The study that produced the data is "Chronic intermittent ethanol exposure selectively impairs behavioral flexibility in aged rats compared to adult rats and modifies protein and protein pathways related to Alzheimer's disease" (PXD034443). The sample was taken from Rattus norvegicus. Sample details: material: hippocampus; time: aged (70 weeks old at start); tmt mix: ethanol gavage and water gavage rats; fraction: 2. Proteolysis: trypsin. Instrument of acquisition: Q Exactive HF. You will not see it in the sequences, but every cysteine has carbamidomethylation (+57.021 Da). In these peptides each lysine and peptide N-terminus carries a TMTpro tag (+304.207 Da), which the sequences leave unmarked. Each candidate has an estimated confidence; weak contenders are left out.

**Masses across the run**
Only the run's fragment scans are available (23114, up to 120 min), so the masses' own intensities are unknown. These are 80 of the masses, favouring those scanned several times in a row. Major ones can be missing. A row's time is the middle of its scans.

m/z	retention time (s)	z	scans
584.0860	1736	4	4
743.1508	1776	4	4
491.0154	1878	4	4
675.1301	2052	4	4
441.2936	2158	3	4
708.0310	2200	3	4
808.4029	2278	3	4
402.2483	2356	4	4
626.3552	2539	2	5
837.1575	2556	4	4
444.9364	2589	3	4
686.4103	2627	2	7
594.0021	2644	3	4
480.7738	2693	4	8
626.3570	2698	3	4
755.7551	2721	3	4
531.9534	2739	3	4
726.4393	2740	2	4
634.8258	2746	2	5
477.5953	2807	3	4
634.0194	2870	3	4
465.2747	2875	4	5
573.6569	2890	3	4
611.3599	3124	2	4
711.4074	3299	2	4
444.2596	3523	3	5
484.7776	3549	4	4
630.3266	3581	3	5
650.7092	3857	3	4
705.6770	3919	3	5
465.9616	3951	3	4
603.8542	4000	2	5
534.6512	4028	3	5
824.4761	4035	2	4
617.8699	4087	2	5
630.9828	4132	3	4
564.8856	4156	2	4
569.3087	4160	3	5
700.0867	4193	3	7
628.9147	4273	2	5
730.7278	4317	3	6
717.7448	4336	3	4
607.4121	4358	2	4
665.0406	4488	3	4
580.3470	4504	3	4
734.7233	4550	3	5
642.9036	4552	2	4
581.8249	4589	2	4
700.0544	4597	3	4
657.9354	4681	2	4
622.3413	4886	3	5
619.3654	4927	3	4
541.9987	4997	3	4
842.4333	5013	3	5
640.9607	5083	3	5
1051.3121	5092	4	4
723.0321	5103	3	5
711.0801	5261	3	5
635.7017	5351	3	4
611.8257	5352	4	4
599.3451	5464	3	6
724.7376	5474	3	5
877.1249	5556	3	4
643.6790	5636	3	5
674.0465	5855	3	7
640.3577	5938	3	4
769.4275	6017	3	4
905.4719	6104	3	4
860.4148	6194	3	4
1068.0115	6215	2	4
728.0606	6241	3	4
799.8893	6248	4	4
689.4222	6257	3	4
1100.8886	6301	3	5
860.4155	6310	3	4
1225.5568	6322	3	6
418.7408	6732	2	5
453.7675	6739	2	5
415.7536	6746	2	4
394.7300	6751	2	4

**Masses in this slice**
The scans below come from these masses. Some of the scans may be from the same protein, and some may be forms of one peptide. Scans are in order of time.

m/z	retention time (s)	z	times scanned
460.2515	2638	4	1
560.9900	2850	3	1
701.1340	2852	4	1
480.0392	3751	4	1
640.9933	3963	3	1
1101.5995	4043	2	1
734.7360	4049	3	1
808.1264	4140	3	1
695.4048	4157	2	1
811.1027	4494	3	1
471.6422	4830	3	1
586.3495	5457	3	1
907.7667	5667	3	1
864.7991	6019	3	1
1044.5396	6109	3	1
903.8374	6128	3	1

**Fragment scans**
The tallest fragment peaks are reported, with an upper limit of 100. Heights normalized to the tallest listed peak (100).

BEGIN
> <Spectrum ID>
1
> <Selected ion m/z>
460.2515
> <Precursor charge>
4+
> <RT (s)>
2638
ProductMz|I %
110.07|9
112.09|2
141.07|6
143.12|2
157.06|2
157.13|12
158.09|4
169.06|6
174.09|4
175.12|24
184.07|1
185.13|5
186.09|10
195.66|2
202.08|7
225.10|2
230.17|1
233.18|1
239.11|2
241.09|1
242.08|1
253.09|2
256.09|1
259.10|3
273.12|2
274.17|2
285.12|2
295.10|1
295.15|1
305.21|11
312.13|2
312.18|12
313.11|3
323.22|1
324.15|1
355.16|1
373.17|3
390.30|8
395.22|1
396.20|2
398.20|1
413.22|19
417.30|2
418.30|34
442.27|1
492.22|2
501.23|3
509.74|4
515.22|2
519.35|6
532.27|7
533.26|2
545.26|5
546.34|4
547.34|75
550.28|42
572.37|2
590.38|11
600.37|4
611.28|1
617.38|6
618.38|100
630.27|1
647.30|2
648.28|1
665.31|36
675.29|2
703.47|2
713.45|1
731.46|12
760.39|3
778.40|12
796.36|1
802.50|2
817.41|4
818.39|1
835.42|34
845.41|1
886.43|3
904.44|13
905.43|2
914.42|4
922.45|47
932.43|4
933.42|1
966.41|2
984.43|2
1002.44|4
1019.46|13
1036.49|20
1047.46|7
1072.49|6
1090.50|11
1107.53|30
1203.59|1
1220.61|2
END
Ions assigned: 175.12 -> y1 +R, 312.18 -> y2 +H, 413.22 -> y3 +T, 550.28 -> y4 +H, 665.31 -> y5 +D, 778.40 -> y6 +L, 835.42 -> y7 +G, 922.45 -> y8 +S, 1036.49 -> y9 +N, 1107.53 -> y10 +A, 1220.61 -> y11 +I, 418.30 -> b1 +L, 547.34 -> b2 +E, 618.38 -> b3 +A, 731.46 -> b4 +I, 802.50 -> b5 +A, 158.09 -> y1-NH3, 295.15 -> y2-NH3, 395.22 -> y3-H2O, 396.20 -> y3-NH3, 532.27 -> y4-H2O, 533.26 -> y4-NH3, 647.30 -> y5-H2O, 648.28 -> y5-NH3, 324.15 -> y5-H2O²⁺, 760.39 -> y6-H2O, 817.41 -> y7-H2O, 818.39 -> y7-NH3, 904.44 -> y8-H2O, 905.43 -> y8-NH3, 1019.46 -> y9-NH3, 509.74 -> y9-H2O²⁺, 1090.50 -> y10-NH3, 545.26 -> y10-H2O²⁺, 1203.59 -> y11-NH3, 600.37 -> b3-H2O, 713.45 -> b4-H2O, 390.30 -> a1, 519.35 -> a2, 590.38 -> a3, 703.47 -> a4, 157.13 -> internal AI-CO, 174.09 -> internal NS-CO, 184.07 -> internal NS-H2O, 185.13 -> internal AI, 186.09 -> internal AN, 202.08 -> internal NS, 225.10 -> internal DH-CO, 239.11 -> internal HT, 241.09 -> internal NSG-H2O, 253.09 -> internal DH, 259.10 -> internal NSG, 273.12 -> internal ANS, 373.17 -> internal SGLD, 110.07 -> imm H, 112.09 -> imm R-NH3, 305.21 -> cleaved tag
Call: LEAIANSGLDHTHR
Estimated confidence: 0.99
Protein: Choline transporter-like protein 1 (Slc44a1, Q8VII6)

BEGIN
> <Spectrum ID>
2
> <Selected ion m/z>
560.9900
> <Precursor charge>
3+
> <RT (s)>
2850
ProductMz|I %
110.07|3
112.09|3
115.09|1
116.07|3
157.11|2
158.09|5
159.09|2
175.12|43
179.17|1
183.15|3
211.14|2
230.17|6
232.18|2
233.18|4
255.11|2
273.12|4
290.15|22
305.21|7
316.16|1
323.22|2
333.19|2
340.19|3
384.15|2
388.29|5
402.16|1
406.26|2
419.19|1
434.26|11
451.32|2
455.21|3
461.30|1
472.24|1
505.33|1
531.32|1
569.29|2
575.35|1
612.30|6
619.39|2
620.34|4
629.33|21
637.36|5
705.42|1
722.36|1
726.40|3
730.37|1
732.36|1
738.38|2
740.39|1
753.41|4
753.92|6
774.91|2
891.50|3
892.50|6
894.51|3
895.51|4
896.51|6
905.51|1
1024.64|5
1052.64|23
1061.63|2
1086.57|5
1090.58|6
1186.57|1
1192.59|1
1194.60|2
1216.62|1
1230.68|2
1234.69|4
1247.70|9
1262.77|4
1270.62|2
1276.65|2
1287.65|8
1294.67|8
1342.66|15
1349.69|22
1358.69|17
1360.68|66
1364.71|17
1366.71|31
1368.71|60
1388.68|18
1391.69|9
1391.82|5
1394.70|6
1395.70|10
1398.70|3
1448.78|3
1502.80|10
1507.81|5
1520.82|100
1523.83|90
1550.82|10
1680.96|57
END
Ions assigned: 175.12 -> y1 +R, 290.15 -> y2 +D, 419.19 -> y3 +E, 629.33 -> y5 +PL, 1061.63 -> y6 +K, 531.32 -> y6²⁺, 1247.70 -> y7 +W, 434.26 -> b1 +E, 620.34 -> b2 +W, 1052.64 -> b3 +K, 575.35 -> b4²⁺ +P, 1262.77 -> b5 +L, 1391.82 -> b6 +E, 753.92 -> b7²⁺ +D, 157.11 -> y1-H2O, 158.09 -> y1-NH3, 273.12 -> y2-NH3, 402.16 -> y3-NH3, 612.30 -> y5-NH3, 1230.68 -> y7-NH3, 406.26 -> a1, 1024.64 -> a3, 1680.96 -> parent, 340.19 -> internal PLE, 455.21 -> internal PLED, 112.09 -> imm R-NH3, 159.09 -> imm W, 305.21 -> cleaved tag
Call: EWKPLEDR
Estimated confidence: 0.99
Protein: Choline transporter-like protein 1 (Slc44a1, Q8VII6)

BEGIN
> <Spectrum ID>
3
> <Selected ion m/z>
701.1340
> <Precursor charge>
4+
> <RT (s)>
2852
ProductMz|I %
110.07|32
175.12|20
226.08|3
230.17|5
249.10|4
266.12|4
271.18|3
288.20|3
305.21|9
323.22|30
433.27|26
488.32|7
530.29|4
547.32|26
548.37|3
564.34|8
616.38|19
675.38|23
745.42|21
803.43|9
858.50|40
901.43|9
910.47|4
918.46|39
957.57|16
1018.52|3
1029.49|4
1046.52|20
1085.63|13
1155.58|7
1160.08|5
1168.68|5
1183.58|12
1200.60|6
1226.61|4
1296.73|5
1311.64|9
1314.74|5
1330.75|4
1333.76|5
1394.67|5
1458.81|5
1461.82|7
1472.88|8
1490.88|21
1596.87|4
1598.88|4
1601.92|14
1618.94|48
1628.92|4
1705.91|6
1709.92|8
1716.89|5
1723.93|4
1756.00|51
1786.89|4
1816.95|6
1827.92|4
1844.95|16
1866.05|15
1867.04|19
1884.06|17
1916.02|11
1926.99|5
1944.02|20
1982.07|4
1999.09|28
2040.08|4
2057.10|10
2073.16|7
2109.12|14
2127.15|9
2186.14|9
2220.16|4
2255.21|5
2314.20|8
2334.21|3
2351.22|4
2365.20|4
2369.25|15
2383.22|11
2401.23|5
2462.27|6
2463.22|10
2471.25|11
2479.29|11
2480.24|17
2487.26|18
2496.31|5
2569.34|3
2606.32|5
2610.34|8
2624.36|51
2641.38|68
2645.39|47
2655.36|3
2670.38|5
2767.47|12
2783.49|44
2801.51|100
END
Ions assigned: no ion series assigned
Call: not identified

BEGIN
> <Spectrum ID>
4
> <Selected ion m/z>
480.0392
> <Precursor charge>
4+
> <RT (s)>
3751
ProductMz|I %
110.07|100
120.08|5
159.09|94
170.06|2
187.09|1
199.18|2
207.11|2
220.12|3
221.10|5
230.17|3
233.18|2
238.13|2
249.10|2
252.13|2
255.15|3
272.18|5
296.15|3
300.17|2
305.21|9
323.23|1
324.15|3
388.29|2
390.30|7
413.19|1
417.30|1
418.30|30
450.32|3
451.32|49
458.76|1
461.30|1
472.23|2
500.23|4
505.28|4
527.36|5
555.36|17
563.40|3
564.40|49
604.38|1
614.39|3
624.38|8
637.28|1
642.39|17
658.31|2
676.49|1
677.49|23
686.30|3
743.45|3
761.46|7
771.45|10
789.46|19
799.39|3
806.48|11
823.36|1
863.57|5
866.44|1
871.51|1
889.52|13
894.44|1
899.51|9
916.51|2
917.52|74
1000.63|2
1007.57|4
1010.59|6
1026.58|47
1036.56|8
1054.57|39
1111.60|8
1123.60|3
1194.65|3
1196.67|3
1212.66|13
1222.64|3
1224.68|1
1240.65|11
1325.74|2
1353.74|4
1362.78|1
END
Ions assigned: 451.32 -> y1 +K, 564.40 -> y2 +I, 677.49 -> y3 +L, 863.57 -> y4 +W, 1000.63 -> y5 +H, 1362.78 -> y8 +SFQ, 418.30 -> b1 +L, 555.36 -> b2 +H, 642.39 -> b3 +S, 789.46 -> b4 +F, 917.52 -> b5 +Q, 1054.57 -> b6 +H, 1240.65 -> b7 +W, 1353.74 -> b8 +L, 624.38 -> b3-H2O, 771.45 -> b4-H2O, 899.51 -> b5-H2O, 1036.56 -> b6-H2O, 1222.64 -> b7-H2O, 390.30 -> a1, 527.36 -> a2, 614.39 -> a3, 761.46 -> a4, 889.52 -> a5, 1026.58 -> a6, 1212.66 -> a7, 1325.74 -> a8, 272.18 -> internal WL-CO, 296.15 -> internal HW-CO, 300.17 -> internal WL, 324.15 -> internal HW, 413.19 -> internal FQH, 500.23 -> internal HSFQ, 110.07 -> imm H, 120.08 -> imm F, 159.09 -> imm W, 305.21 -> cleaved tag
Call: LHSFQHWLIK
Estimated confidence: 0.99
Protein: ATP synthase F(0) complex subunit a (Mt-atp6, P05504)

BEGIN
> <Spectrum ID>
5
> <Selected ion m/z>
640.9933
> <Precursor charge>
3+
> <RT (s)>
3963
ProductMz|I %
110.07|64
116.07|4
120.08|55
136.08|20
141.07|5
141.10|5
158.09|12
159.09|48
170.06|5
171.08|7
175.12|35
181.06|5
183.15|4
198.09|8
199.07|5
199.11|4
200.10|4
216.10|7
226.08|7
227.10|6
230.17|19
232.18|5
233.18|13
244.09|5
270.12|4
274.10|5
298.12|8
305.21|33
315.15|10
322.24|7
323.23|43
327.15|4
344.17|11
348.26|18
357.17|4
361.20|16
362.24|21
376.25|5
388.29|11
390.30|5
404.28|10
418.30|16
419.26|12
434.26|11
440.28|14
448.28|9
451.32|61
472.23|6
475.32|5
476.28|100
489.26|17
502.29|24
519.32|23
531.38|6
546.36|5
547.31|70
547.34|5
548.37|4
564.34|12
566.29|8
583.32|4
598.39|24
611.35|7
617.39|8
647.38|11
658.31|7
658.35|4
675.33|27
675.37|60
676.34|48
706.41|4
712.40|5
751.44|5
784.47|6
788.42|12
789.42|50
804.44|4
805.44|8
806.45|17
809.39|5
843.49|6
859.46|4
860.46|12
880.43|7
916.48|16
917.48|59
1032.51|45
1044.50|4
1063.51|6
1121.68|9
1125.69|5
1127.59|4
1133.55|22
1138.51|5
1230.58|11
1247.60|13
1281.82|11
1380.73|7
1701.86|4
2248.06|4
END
Ions assigned: 175.12 -> y1 +R, 361.20 -> y2 +W, 489.26 -> y3 +Q, 675.33 -> y4 +W, 788.42 -> y5 +I, 859.46 -> y6 +A, 916.48 -> y7 +G, 362.24 -> b1 +G, 476.28 -> b2 +N, 547.31 -> b3 +A, 675.37 -> b4 +Q, 789.42 -> b5 +N, 1133.55 -> b9, 158.09 -> y1-NH3, 344.17 -> y2-NH3, 472.23 -> y3-NH3, 658.31 -> y4-NH3, 658.35 -> b4-NH3, 1044.50 -> b8-H2O, 448.28 -> a2, 519.32 -> a3, 647.38 -> a4, 244.09 -> internal DGA, 274.10 -> internal TDG, 159.09 -> imm W, 305.21 -> cleaved tag
Call: GNAQNTDGAIWQWR
Estimated confidence: 0.99
Protein: E3 ubiquitin-protein ligase TRIP12 (Trip12, F1LP64)

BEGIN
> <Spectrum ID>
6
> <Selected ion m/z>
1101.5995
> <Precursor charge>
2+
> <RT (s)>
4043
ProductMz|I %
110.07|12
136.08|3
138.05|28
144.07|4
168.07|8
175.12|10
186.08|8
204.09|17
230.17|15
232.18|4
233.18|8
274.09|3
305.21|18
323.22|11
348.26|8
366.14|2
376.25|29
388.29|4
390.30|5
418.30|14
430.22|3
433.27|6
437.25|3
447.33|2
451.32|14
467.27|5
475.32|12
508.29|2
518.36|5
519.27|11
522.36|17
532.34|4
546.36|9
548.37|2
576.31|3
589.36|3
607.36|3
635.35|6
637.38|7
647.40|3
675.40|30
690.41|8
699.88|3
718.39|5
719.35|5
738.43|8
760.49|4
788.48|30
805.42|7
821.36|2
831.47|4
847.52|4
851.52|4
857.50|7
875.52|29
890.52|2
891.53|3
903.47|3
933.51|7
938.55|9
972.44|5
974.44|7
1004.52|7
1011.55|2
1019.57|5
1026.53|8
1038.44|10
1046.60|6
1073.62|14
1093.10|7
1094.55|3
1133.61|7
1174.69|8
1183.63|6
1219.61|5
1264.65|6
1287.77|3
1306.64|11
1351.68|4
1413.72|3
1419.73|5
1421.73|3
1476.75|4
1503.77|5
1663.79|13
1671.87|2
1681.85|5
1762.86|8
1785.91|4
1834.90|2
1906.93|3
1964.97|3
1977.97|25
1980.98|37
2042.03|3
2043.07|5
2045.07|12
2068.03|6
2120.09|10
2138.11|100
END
Ions assigned: 451.32 -> y1 +K, 522.36 -> y2 +A, 637.38 -> y3 +D, 738.43 -> y4 +T, 851.52 -> y5 +L, 938.55 -> y6 +S, 1183.63 -> y8 +NM, 1413.72 -> y10 +TE, 418.30 -> b1 +I, 532.34 -> b2 +N, 589.36 -> b3 +G, 690.41 -> b4 +T, 890.52 -> b6 +VT, 1019.57 -> b7 +E, 1133.61 -> b8 +N, 1264.65 -> b9 +M, 1351.68 -> b10 +S, 390.30 -> a1, 305.21 -> cleaved tag
Call: INGTVTENMSLTDAK
Estimated confidence: 0.99
Protein: Tight junction protein ZO-1 (Tjp1, A0A0G2K2P5)

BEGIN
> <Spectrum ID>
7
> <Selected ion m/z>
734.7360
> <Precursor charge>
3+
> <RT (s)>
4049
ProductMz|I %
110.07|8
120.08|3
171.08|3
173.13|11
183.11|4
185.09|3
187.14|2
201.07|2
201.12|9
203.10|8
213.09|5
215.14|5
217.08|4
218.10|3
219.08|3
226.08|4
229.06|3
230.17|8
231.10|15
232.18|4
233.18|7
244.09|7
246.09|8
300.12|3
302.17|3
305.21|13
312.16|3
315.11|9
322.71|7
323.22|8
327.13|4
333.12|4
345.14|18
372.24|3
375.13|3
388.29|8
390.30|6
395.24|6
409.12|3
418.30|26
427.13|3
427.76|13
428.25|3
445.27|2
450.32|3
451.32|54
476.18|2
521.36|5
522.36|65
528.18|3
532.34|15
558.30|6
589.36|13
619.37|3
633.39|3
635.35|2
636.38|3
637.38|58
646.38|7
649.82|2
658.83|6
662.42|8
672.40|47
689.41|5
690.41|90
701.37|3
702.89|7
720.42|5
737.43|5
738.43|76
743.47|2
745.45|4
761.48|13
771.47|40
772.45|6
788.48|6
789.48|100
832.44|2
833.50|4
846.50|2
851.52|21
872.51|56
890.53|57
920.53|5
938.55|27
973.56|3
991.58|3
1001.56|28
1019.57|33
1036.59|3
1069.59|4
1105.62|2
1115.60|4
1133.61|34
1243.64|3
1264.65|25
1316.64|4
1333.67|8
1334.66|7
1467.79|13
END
Same neutral mass as scan 6, at another charge and at about the same time. The peaks in common include that scan's b8, b9, y1, y2, y3, y4, y5 and y6.
Ions assigned: 451.32 -> y1 +K, 522.36 -> y2 +A, 637.38 -> y3 +D, 738.43 -> y4 +T, 851.52 -> y5 +L, 938.55 -> y6 +S, 1069.59 -> y7 +M, 418.30 -> b1 +I, 532.34 -> b2 +N, 589.36 -> b3 +G, 690.41 -> b4 +T, 789.48 -> b5 +V, 890.53 -> b6 +T, 1019.57 -> b7 +E, 1133.61 -> b8 +N, 1264.65 -> b9 +M, 619.37 -> y3-H2O, 720.42 -> y4-H2O, 833.50 -> y5-H2O, 920.53 -> y6-H2O, 672.40 -> b4-H2O, 771.47 -> b5-H2O, 772.45 -> b5-NH3, 872.51 -> b6-H2O, 1001.56 -> b7-H2O, 1115.60 -> b8-H2O, 1333.67 -> b10-H2O, 1334.66 -> b10-NH3, 390.30 -> a1, 662.42 -> a4, 761.48 -> a5, 991.58 -> a7, 1105.62 -> a8, 173.13 -> internal TV-CO, 183.11 -> internal TV-H2O, 187.14 -> internal LT-CO, 201.07 -> internal MS-H2O, 201.12 -> internal TV, 203.10 -> internal TE-CO, 213.09 -> internal TE-H2O, 215.14 -> internal LT, 217.08 -> internal TD, 218.10 -> internal NM-CO, 219.08 -> internal MS, 226.08 -> internal EN-H2O, 231.10 -> internal TE, 244.09 -> internal EN, 246.09 -> internal NM, 302.17 -> internal TVT, 315.11 -> internal NMS-H2O, 327.13 -> internal TEN-H2O, 333.12 -> internal NMS, 345.14 -> internal TEN, 375.13 -> internal ENM, 476.18 -> internal TENM, 305.21 -> cleaved tag
Call: INGTVTENMSLTDAK
Estimated confidence: 0.99
Protein: Tight junction protein ZO-1 (Tjp1, A0A0G2K2P5)

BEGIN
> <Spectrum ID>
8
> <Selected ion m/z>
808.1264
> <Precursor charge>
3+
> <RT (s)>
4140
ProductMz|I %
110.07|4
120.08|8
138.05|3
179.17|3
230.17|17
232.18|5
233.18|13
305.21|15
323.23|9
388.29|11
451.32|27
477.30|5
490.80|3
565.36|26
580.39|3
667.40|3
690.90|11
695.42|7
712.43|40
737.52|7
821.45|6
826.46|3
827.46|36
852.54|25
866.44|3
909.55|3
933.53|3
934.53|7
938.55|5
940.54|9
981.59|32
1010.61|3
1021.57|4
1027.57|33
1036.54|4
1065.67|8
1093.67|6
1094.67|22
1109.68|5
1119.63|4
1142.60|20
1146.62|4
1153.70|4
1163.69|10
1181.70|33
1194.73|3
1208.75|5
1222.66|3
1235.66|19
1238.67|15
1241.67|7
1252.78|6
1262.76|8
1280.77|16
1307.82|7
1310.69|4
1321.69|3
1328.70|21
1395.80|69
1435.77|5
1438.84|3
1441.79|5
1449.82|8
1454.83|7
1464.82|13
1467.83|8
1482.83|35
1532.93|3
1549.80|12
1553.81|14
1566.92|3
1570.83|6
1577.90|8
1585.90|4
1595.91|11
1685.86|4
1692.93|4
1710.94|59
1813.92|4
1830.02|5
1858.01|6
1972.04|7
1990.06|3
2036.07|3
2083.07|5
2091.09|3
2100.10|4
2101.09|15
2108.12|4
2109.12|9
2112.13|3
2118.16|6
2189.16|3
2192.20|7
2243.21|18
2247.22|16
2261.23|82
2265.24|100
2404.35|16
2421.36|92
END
Ions assigned: 451.32 -> y1 +K, 565.36 -> y2 +N, 712.43 -> y3 +F, 827.46 -> y4 +D, 940.54 -> y5 +L, 1027.57 -> y6 +S, 1142.60 -> y7 +D, 1241.67 -> y8 +V, 1328.70 -> y9 +S, 1441.79 -> y10 +I, 1570.83 -> y11 +E, 1685.86 -> y12 +D, 737.52 -> b1 +K, 852.54 -> b2 +D, 981.59 -> b3 +E, 1094.67 -> b4 +I, 1181.70 -> b5 +S, 1280.77 -> b6 +V, 1395.80 -> b7 +D, 1482.83 -> b8 +S, 1595.91 -> b9 +L, 1710.94 -> b10 +D, 1858.01 -> b11 +F, 1972.04 -> b12 +N, 1310.69 -> y9-H2O, 1553.81 -> y11-NH3, 1163.69 -> b5-H2O, 1262.76 -> b6-H2O, 1464.82 -> b8-H2O, 1577.90 -> b9-H2O, 1692.93 -> b10-H2O, 1153.70 -> a5, 1252.78 -> a6, 1454.83 -> a8, 1830.02 -> a11, 120.08 -> imm F, 305.21 -> cleaved tag
Call: KDEISVDSLDFNK
Estimated confidence: 0.99
Protein: Serine/threonine-protein phosphatase 2A 55 kDa regulatory subunit B alpha isoform (Ppp2r2a, P36876) (or a close relative)

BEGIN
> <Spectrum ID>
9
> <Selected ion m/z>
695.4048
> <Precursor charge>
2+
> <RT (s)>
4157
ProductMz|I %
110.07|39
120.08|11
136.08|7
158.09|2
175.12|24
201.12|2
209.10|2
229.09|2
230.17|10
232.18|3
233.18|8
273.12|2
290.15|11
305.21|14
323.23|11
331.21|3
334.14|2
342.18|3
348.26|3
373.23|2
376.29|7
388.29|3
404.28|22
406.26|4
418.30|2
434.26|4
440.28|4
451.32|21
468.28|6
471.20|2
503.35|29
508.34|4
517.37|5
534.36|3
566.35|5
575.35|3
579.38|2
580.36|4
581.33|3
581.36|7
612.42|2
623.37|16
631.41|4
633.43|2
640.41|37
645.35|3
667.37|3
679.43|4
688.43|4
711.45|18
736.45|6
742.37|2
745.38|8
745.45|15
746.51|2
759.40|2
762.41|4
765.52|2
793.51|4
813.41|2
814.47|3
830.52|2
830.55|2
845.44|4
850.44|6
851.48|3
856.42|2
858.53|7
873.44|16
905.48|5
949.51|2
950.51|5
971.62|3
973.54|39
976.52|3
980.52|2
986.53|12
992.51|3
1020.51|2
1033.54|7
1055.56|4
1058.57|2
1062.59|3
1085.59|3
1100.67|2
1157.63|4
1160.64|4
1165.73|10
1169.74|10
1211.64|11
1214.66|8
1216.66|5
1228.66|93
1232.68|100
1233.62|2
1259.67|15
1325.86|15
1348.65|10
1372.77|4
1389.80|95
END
Ions assigned: 175.12 -> y1 +R, 290.15 -> y2 +D, 645.35 -> y5 +ILE, 759.40 -> y6 +N, 873.44 -> y7 +N, 986.53 -> y8 +I, 404.28 -> b1 +V, 517.37 -> b2 +I, 631.41 -> b3 +N, 745.45 -> b4 +N, 858.53 -> b5 +I, 971.62 -> b6 +L, 1100.67 -> b7 +E, 158.09 -> y1-NH3, 273.12 -> y2-NH3, 742.37 -> y6-NH3, 856.42 -> y7-NH3, 376.29 -> a1, 830.55 -> a5, 1389.80 -> parent, 305.21 -> cleaved tag
Call: VINNILEDR
Estimated confidence: 0.90
Protein: Activating signal cointegrator 1 complex subunit 2 (Ascc2, A0A8I6ANY1)
Looks chimeric with: VVHAFDMEDLGDK/3 at m/z 695.37, with 451.32 -> y1, 503.35 -> b2, 566.35 -> y2, 623.37 -> y3, 640.41 -> b3, 711.45 -> b4, 736.45 -> y4, 851.48 -> y5, 973.54 -> b6, 980.52 -> y6, 1233.62 -> b8, 1348.65 -> b9

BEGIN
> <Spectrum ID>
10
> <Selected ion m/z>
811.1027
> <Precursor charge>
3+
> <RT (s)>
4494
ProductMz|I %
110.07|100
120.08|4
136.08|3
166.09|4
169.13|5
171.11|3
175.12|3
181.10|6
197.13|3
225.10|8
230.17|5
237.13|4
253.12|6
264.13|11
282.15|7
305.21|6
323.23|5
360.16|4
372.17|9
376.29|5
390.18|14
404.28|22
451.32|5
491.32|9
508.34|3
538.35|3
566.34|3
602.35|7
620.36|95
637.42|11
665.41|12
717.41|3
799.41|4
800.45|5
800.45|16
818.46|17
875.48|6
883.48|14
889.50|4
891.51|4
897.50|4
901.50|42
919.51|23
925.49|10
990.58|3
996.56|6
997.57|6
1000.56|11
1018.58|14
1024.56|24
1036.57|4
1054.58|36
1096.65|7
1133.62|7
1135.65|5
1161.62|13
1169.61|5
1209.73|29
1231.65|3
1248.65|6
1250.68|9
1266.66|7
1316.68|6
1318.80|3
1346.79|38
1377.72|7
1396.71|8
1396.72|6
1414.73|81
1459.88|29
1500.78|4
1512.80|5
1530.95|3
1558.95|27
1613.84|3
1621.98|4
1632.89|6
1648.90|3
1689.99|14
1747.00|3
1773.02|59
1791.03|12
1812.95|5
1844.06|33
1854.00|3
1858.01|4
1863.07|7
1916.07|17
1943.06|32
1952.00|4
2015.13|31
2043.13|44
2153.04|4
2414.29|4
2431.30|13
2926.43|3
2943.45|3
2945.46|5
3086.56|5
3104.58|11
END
Ions assigned: no ion series assigned
Call: unassigned

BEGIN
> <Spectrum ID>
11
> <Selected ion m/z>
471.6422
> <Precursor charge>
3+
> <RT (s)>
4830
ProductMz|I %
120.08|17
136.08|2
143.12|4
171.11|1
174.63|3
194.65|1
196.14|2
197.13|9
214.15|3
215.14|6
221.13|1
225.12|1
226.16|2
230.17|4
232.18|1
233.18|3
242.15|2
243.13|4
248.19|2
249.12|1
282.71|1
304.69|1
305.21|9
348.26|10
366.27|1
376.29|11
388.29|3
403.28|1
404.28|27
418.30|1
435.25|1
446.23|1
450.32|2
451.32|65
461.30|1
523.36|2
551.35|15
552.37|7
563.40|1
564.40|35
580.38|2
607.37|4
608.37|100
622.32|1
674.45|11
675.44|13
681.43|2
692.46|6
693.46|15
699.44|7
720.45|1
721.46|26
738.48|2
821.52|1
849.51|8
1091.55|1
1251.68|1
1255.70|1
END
Ions assigned: 451.32 -> y1 +K, 226.16 -> y1²⁺, 564.40 -> y2 +L, 282.71 -> y2²⁺, 692.46 -> y3 +Q, 403.28 -> y4²⁺ +I, 404.28 -> b1 +V, 551.35 -> b2 +F, 608.37 -> b3 +G, 721.46 -> b4 +I, 849.51 -> b5 +Q, 674.45 -> y3-H2O, 675.44 -> y3-NH3, 376.29 -> a1, 523.36 -> a2, 580.38 -> a3, 693.46 -> a4, 821.52 -> a5, 143.12 -> internal GI-CO, 171.11 -> internal GI, 214.15 -> internal IQ-CO, 242.15 -> internal IQ, 120.08 -> imm F, 305.21 -> cleaved tag
Call: VFGIQLK
Estimated confidence: 0.99
Protein: Melanoma-associated antigen D1 (Maged2, A0A0G2K8U1)

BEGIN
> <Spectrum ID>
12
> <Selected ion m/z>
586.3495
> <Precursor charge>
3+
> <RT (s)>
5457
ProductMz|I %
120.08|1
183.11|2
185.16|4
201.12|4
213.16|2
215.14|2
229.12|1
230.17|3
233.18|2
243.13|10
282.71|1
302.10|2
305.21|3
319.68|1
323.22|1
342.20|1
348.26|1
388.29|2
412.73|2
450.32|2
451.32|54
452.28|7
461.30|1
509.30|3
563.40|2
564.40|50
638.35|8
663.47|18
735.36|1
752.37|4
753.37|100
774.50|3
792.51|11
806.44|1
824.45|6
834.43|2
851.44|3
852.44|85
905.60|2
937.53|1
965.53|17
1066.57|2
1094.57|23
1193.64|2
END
Ions assigned: 451.32 -> y1 +K, 564.40 -> y2 +I, 282.71 -> y2²⁺, 663.47 -> y3 +V, 792.51 -> y4 +E, 905.60 -> y5 +L, 452.28 -> b1 +F, 509.30 -> b2 +G, 638.35 -> b3 +E, 753.37 -> b4 +D, 852.44 -> b5 +V, 965.53 -> b6 +L, 1094.57 -> b7 +E, 1193.64 -> b8 +V, 774.50 -> y4-H2O, 735.36 -> b4-H2O, 834.43 -> b5-H2O, 824.45 -> a5, 937.53 -> a6, 1066.57 -> a7, 185.16 -> internal VL-CO, 201.12 -> internal EV-CO, 213.16 -> internal VL, 215.14 -> internal LE-CO, 229.12 -> internal EV, 243.13 -> internal LE, 302.10 -> internal GED, 342.20 -> internal VLE, 120.08 -> imm F, 305.21 -> cleaved tag
Call: FGEDVLEVIK
Estimated confidence: 0.99
Protein: Dedicator of cytokinesis 7 (Dock7, A0A8I6ACL2)

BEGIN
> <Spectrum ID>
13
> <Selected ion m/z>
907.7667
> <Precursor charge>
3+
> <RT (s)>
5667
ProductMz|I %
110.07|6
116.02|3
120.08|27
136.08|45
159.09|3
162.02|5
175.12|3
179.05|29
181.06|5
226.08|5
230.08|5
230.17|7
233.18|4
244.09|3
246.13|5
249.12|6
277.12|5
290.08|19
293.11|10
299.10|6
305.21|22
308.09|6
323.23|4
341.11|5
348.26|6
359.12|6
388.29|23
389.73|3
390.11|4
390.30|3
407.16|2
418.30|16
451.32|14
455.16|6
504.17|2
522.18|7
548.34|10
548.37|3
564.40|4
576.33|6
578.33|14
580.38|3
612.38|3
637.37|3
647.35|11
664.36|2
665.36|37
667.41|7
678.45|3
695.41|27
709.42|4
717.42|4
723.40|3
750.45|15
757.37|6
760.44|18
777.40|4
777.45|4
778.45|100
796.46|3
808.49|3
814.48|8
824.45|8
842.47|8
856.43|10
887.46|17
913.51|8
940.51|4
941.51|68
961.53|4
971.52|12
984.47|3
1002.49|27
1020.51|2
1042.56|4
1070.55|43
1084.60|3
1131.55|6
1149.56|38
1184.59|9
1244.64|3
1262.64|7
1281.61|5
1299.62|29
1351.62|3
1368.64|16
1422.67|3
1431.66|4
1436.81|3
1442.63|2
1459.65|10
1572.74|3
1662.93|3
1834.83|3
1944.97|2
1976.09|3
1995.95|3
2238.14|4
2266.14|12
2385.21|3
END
Ions assigned: 179.05 -> y1 +C, 308.09 -> y2 +E, 455.16 -> y3 +F, 887.46 -> y4 +K, 1002.49 -> y5 +D, 1149.56 -> y6 +F, 1262.64 -> y7 +I, 1422.67 -> y8 +C, 418.30 -> b1 +L, 578.33 -> b2 +C, 665.36 -> b3 +S, 778.45 -> b4 +L, 941.51 -> b5 +Y, 1070.55 -> b6 +E, 1184.59 -> b7 +N, 1299.62 -> b8 +D, 1459.65 -> b9 +C, 1572.74 -> b10 +I, 1834.83 -> b12 +FD, 290.08 -> y2-H2O, 984.47 -> y5-H2O, 1131.55 -> y6-H2O, 1244.64 -> y7-H2O, 647.35 -> b3-H2O, 760.44 -> b4-H2O, 1281.61 -> b8-H2O, 1442.63 -> b9-NH3, 390.30 -> a1, 637.37 -> a3, 750.45 -> a4, 913.51 -> a5, 1042.56 -> a6, 1431.66 -> a9, 226.08 -> internal EN-H2O, 230.08 -> internal ND, 244.09 -> internal EN, 249.12 -> internal FE-CO, 277.12 -> internal FE, 293.11 -> internal YE, 341.11 -> internal END-H2O, 359.12 -> internal END, 390.11 -> internal NDC, 407.16 -> internal YEN, 522.18 -> internal YEND, 548.34 -> internal DK, 580.38 -> internal KF, 695.41 -> internal FDK, 709.42 -> internal KFE, 808.49 -> internal IFDK, 824.45 -> internal DKFE, 842.47 -> internal FDKF, 120.08 -> imm F, 136.08 -> imm Y, 305.21 -> cleaved tag
Call: LCSLYENDCIFDKFEC
Estimated confidence: 0.99
Protein: Serine/threonine-protein phosphatase 2A 55 kDa regulatory subunit B alpha isoform (Ppp2r2a, P36876) (or a close relative)

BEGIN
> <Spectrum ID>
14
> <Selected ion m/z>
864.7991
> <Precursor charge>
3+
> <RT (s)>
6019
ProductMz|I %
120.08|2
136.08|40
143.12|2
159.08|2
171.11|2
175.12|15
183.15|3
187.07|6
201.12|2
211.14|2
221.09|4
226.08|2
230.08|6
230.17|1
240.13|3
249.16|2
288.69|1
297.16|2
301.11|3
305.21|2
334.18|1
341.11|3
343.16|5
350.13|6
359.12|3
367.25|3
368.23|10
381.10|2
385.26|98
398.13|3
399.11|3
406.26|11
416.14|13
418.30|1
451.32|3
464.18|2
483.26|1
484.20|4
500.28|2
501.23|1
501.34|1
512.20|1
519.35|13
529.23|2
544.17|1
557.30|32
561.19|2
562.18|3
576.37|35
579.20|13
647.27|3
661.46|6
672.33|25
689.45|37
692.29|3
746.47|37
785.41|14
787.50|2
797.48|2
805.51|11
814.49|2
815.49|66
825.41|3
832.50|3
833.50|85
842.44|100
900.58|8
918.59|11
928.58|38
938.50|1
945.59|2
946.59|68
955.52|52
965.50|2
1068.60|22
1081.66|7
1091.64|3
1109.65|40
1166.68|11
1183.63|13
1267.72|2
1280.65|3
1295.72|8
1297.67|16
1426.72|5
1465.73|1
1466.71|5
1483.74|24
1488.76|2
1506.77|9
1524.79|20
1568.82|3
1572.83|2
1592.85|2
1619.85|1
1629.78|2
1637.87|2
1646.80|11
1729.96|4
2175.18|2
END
Ions assigned: 175.12 -> y1 +R, 385.26 -> y3 +PL, 500.28 -> y4 +D, 557.30 -> y5 +G, 672.33 -> y6 +D, 785.41 -> y7 +L, 842.44 -> y8 +G, 955.52 -> y9 +L, 1068.60 -> y10 +L, 1183.63 -> y11 +D, 1297.67 -> y12 +N, 1426.72 -> y13 +E, 1483.74 -> y14 +G, 1646.80 -> y15 +Y, 406.26 -> b1 +T, 519.35 -> b2 +L, 576.37 -> b3 +G, 689.45 -> b4 +L, 746.47 -> b5 +G, 833.50 -> b6 +S, 946.59 -> b7 +L, 1109.65 -> b8 +Y, 1166.68 -> b9 +G, 1295.72 -> b10 +E, 1524.79 -> b12 +ND, 1637.87 -> b13 +L, 367.25 -> y3-H2O, 368.23 -> y3-NH3, 483.26 -> y4-NH3, 825.41 -> y8-NH3, 938.50 -> y9-NH3, 1280.65 -> y12-NH3, 1465.73 -> y14-H2O, 1466.71 -> y14-NH3, 1629.78 -> y15-NH3, 501.34 -> b2-H2O, 815.49 -> b6-H2O, 928.58 -> b7-H2O, 1091.64 -> b8-H2O, 1506.77 -> b12-H2O, 1619.85 -> b13-H2O, 661.46 -> a4, 805.51 -> a6, 918.59 -> a7, 1081.66 -> a8, 1267.72 -> a10, 143.12 -> internal LG-CO, 159.08 -> internal GE-CO, 171.11 -> internal LG, 183.15 -> internal PL-CO, 187.07 -> internal GE, 201.12 -> internal SL, 211.14 -> internal PL, 221.09 -> internal YG, 230.08 -> internal ND, 301.11 -> internal GEN, 334.18 -> internal LYG, 341.11 -> internal END-H2O, 343.16 -> internal NDL, 350.13 -> internal YGE, 359.12 -> internal END, 416.14 -> internal GEND, 464.18 -> internal YGEN, 136.08 -> imm Y, 305.21 -> cleaved tag
Call: TLGLGSLYGENDLLGLDGDPLR
Estimated confidence: 0.99
Protein: Rho guanine nucleotide exchange factor 11 (Arhgef11, Q9ES67)

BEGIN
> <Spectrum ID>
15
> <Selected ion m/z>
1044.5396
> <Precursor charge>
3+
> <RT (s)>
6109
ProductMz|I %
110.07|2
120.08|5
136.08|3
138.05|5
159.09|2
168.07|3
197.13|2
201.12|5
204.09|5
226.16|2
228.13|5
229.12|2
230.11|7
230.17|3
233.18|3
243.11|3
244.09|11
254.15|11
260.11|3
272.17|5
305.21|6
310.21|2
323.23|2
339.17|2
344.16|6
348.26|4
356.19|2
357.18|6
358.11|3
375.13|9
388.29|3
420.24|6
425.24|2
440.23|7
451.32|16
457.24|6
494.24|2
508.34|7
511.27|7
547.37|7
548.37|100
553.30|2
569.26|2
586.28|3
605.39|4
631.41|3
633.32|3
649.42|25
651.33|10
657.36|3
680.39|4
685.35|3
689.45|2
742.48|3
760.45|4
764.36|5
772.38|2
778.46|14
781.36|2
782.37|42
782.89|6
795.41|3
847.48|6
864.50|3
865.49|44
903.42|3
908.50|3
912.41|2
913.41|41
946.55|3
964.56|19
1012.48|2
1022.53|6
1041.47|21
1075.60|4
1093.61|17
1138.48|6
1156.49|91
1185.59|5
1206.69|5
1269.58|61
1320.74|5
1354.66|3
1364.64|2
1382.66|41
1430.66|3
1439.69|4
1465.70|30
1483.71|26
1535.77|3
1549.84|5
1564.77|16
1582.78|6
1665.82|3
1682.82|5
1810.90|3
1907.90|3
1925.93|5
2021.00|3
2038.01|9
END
Ions assigned: 451.32 -> y1 +K, 548.37 -> y2 +P, 649.42 -> y3 +T, 778.46 -> y4 +E, 865.49 -> y5 +S, 964.56 -> y6 +V, 1093.61 -> y7 +E, 1206.69 -> y8 +L, 1320.74 -> y9 +N, 1549.84 -> y11 +TQ, 420.24 -> b1 +D, 651.33 -> b4 +SGS, 782.37 -> b5 +M, 913.41 -> b6 +M, 1041.47 -> b7 +Q, 1156.49 -> b8 +D, 1269.58 -> b9 +L, 1382.66 -> b10 +L, 1483.71 -> b11 +T, 1582.78 -> b12 +V, 1925.93 -> b15 +TQN, 631.41 -> y3-H2O, 760.45 -> y4-H2O, 847.48 -> y5-H2O, 946.55 -> y6-H2O, 1075.60 -> y7-H2O, 633.32 -> b4-H2O, 764.36 -> b5-H2O, 1138.48 -> b8-H2O, 1364.64 -> b10-H2O, 1465.70 -> b11-H2O, 1564.77 -> b12-H2O, 1665.82 -> b13-H2O, 2021.00 -> b16-H2O, 1354.66 -> a10, 201.12 -> internal TV, 228.13 -> internal NL, 229.12 -> internal DL, 230.11 -> internal TQ, 243.11 -> internal QN, 244.09 -> internal QD, 260.11 -> internal MQ, 344.16 -> internal TQN, 356.19 -> internal QNL, 357.18 -> internal QDL, 375.13 -> internal MQD, 457.24 -> internal TQNL, 305.21 -> cleaved tag
Call: DSGSMMQDLLTVTQNLEVSETPK
Estimated confidence: 0.99
Protein: Melanoma-associated antigen D1 (Maged2, A0A0G2K8U1)

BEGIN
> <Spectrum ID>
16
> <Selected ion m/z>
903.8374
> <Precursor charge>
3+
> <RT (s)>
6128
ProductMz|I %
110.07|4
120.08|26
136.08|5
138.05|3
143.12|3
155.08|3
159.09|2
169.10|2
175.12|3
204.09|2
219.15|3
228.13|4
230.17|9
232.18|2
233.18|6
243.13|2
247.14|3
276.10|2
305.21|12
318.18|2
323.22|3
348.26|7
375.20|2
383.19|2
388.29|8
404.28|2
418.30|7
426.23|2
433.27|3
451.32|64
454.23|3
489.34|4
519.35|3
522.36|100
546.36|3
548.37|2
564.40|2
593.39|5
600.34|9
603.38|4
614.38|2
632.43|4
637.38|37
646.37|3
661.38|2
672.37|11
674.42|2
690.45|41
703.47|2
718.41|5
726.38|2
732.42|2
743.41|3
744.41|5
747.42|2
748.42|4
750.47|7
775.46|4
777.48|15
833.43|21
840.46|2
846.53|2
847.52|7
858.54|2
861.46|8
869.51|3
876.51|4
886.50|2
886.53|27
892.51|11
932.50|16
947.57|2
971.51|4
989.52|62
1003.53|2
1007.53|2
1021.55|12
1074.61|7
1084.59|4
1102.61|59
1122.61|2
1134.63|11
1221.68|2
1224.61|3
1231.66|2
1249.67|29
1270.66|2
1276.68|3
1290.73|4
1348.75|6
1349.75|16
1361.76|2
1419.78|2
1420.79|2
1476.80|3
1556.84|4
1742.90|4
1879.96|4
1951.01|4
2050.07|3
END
Ions assigned: 451.32 -> y1 +K, 522.36 -> y2 +A, 593.39 -> y3 +A, 690.45 -> y4 +P, 777.48 -> y5 +S, 892.51 -> y6 +D, 1021.55 -> y7 +E, 1134.63 -> y8 +L, 1290.73 -> y10 +GV, 1361.76 -> y11 +A, 418.30 -> b1 +L, 489.34 -> b2 +A, 546.36 -> b3 +G, 603.38 -> b4 +G, 718.41 -> b5 +N(deam), 833.43 -> b6 +D, 932.50 -> b7 +V, 989.52 -> b8 +G, 1102.61 -> b9 +I, 1249.67 -> b10 +F, 1348.75 -> b11 +V, 1419.78 -> b12 +A, 1476.80 -> b13 +G, 1003.53 -> y7-H2O, 971.51 -> b8-H2O, 1084.59 -> b9-H2O, 1231.66 -> b10-H2O, 1074.61 -> a9, 1221.68 -> a10, 169.10 -> internal PA, 219.15 -> internal FV-CO, 228.13 -> internal VAG, 243.13 -> internal LE, 247.14 -> internal FV, 318.18 -> internal GIF, 375.20 -> internal FVAG, 120.08 -> imm F, 305.21 -> cleaved tag, 1420.79 -> b12 isotope
Call: LAGGN(deam)DVGIFVAGVLEDSPAAK
Estimated confidence: 0.99
Protein: Tight junction protein ZO-1 (Tjp1, A0A0G2K2P5)

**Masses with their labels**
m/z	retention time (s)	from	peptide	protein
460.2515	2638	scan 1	LEAIANSGLDHTHR	Slc44a1
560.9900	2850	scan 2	EWKPLEDR	Slc44a1
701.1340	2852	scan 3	unassigned	-
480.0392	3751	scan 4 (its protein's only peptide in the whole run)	LHSFQHWLIK	Mt-atp6 (rests on one peptide)
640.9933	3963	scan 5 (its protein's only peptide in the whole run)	GNAQNTDGAIWQWR	Trip12 (rests on one peptide)
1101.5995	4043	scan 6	INGTVTENMSLTDAK	Tjp1
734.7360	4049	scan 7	INGTVTENMSLTDAK	Tjp1
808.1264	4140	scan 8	KDEISVDSLDFNK	Ppp2r2a (or a close relative)
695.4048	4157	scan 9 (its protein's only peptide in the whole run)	VINNILEDR	Ascc2 (rests on one peptide)
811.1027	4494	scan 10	unassigned	-
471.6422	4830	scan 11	VFGIQLK	Maged2
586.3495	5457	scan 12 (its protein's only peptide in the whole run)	FGEDVLEVIK	Dock7 (rests on one peptide)
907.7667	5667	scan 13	LCSLYENDCIFDKFEC	Ppp2r2a (or a close relative)
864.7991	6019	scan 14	TLGLGSLYGENDLLGLDGDPLR	Arhgef11
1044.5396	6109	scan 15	DSGSMMQDLLTVTQNLEVSETPK	Maged2
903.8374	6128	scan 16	LAGGN(deam)DVGIFVAGVLEDSPAAK	Tjp1

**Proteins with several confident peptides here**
- Scans 1 and 2: 2 peptides of Choline transporter-like protein 1 (Slc44a1, Q8VII6). These scans cover residues 16-23 and 75-88 of its 656 residues.
- Scans 6, 7 and 16: 2 peptides of Tight junction protein ZO-1 (Tjp1, A0A0G2K2P5). These scans cover residues 232-246 and 437-458 of its 1765 residues.
- Scans 8 and 13: 2 peptides of Serine/threonine-protein phosphatase 2A 55 kDa regulatory subunit B alpha isoform (Ppp2r2a, P36876). These scans cover residues 333-348 and 405-417 of its 447 residues. Each could also come from a close relative.
- Scans 11 and 15: 2 peptides of Melanoma-associated antigen D1 (Maged2, A0A0G2K8U1). These scans cover residues 22-44 and 331-337 of its 618 residues.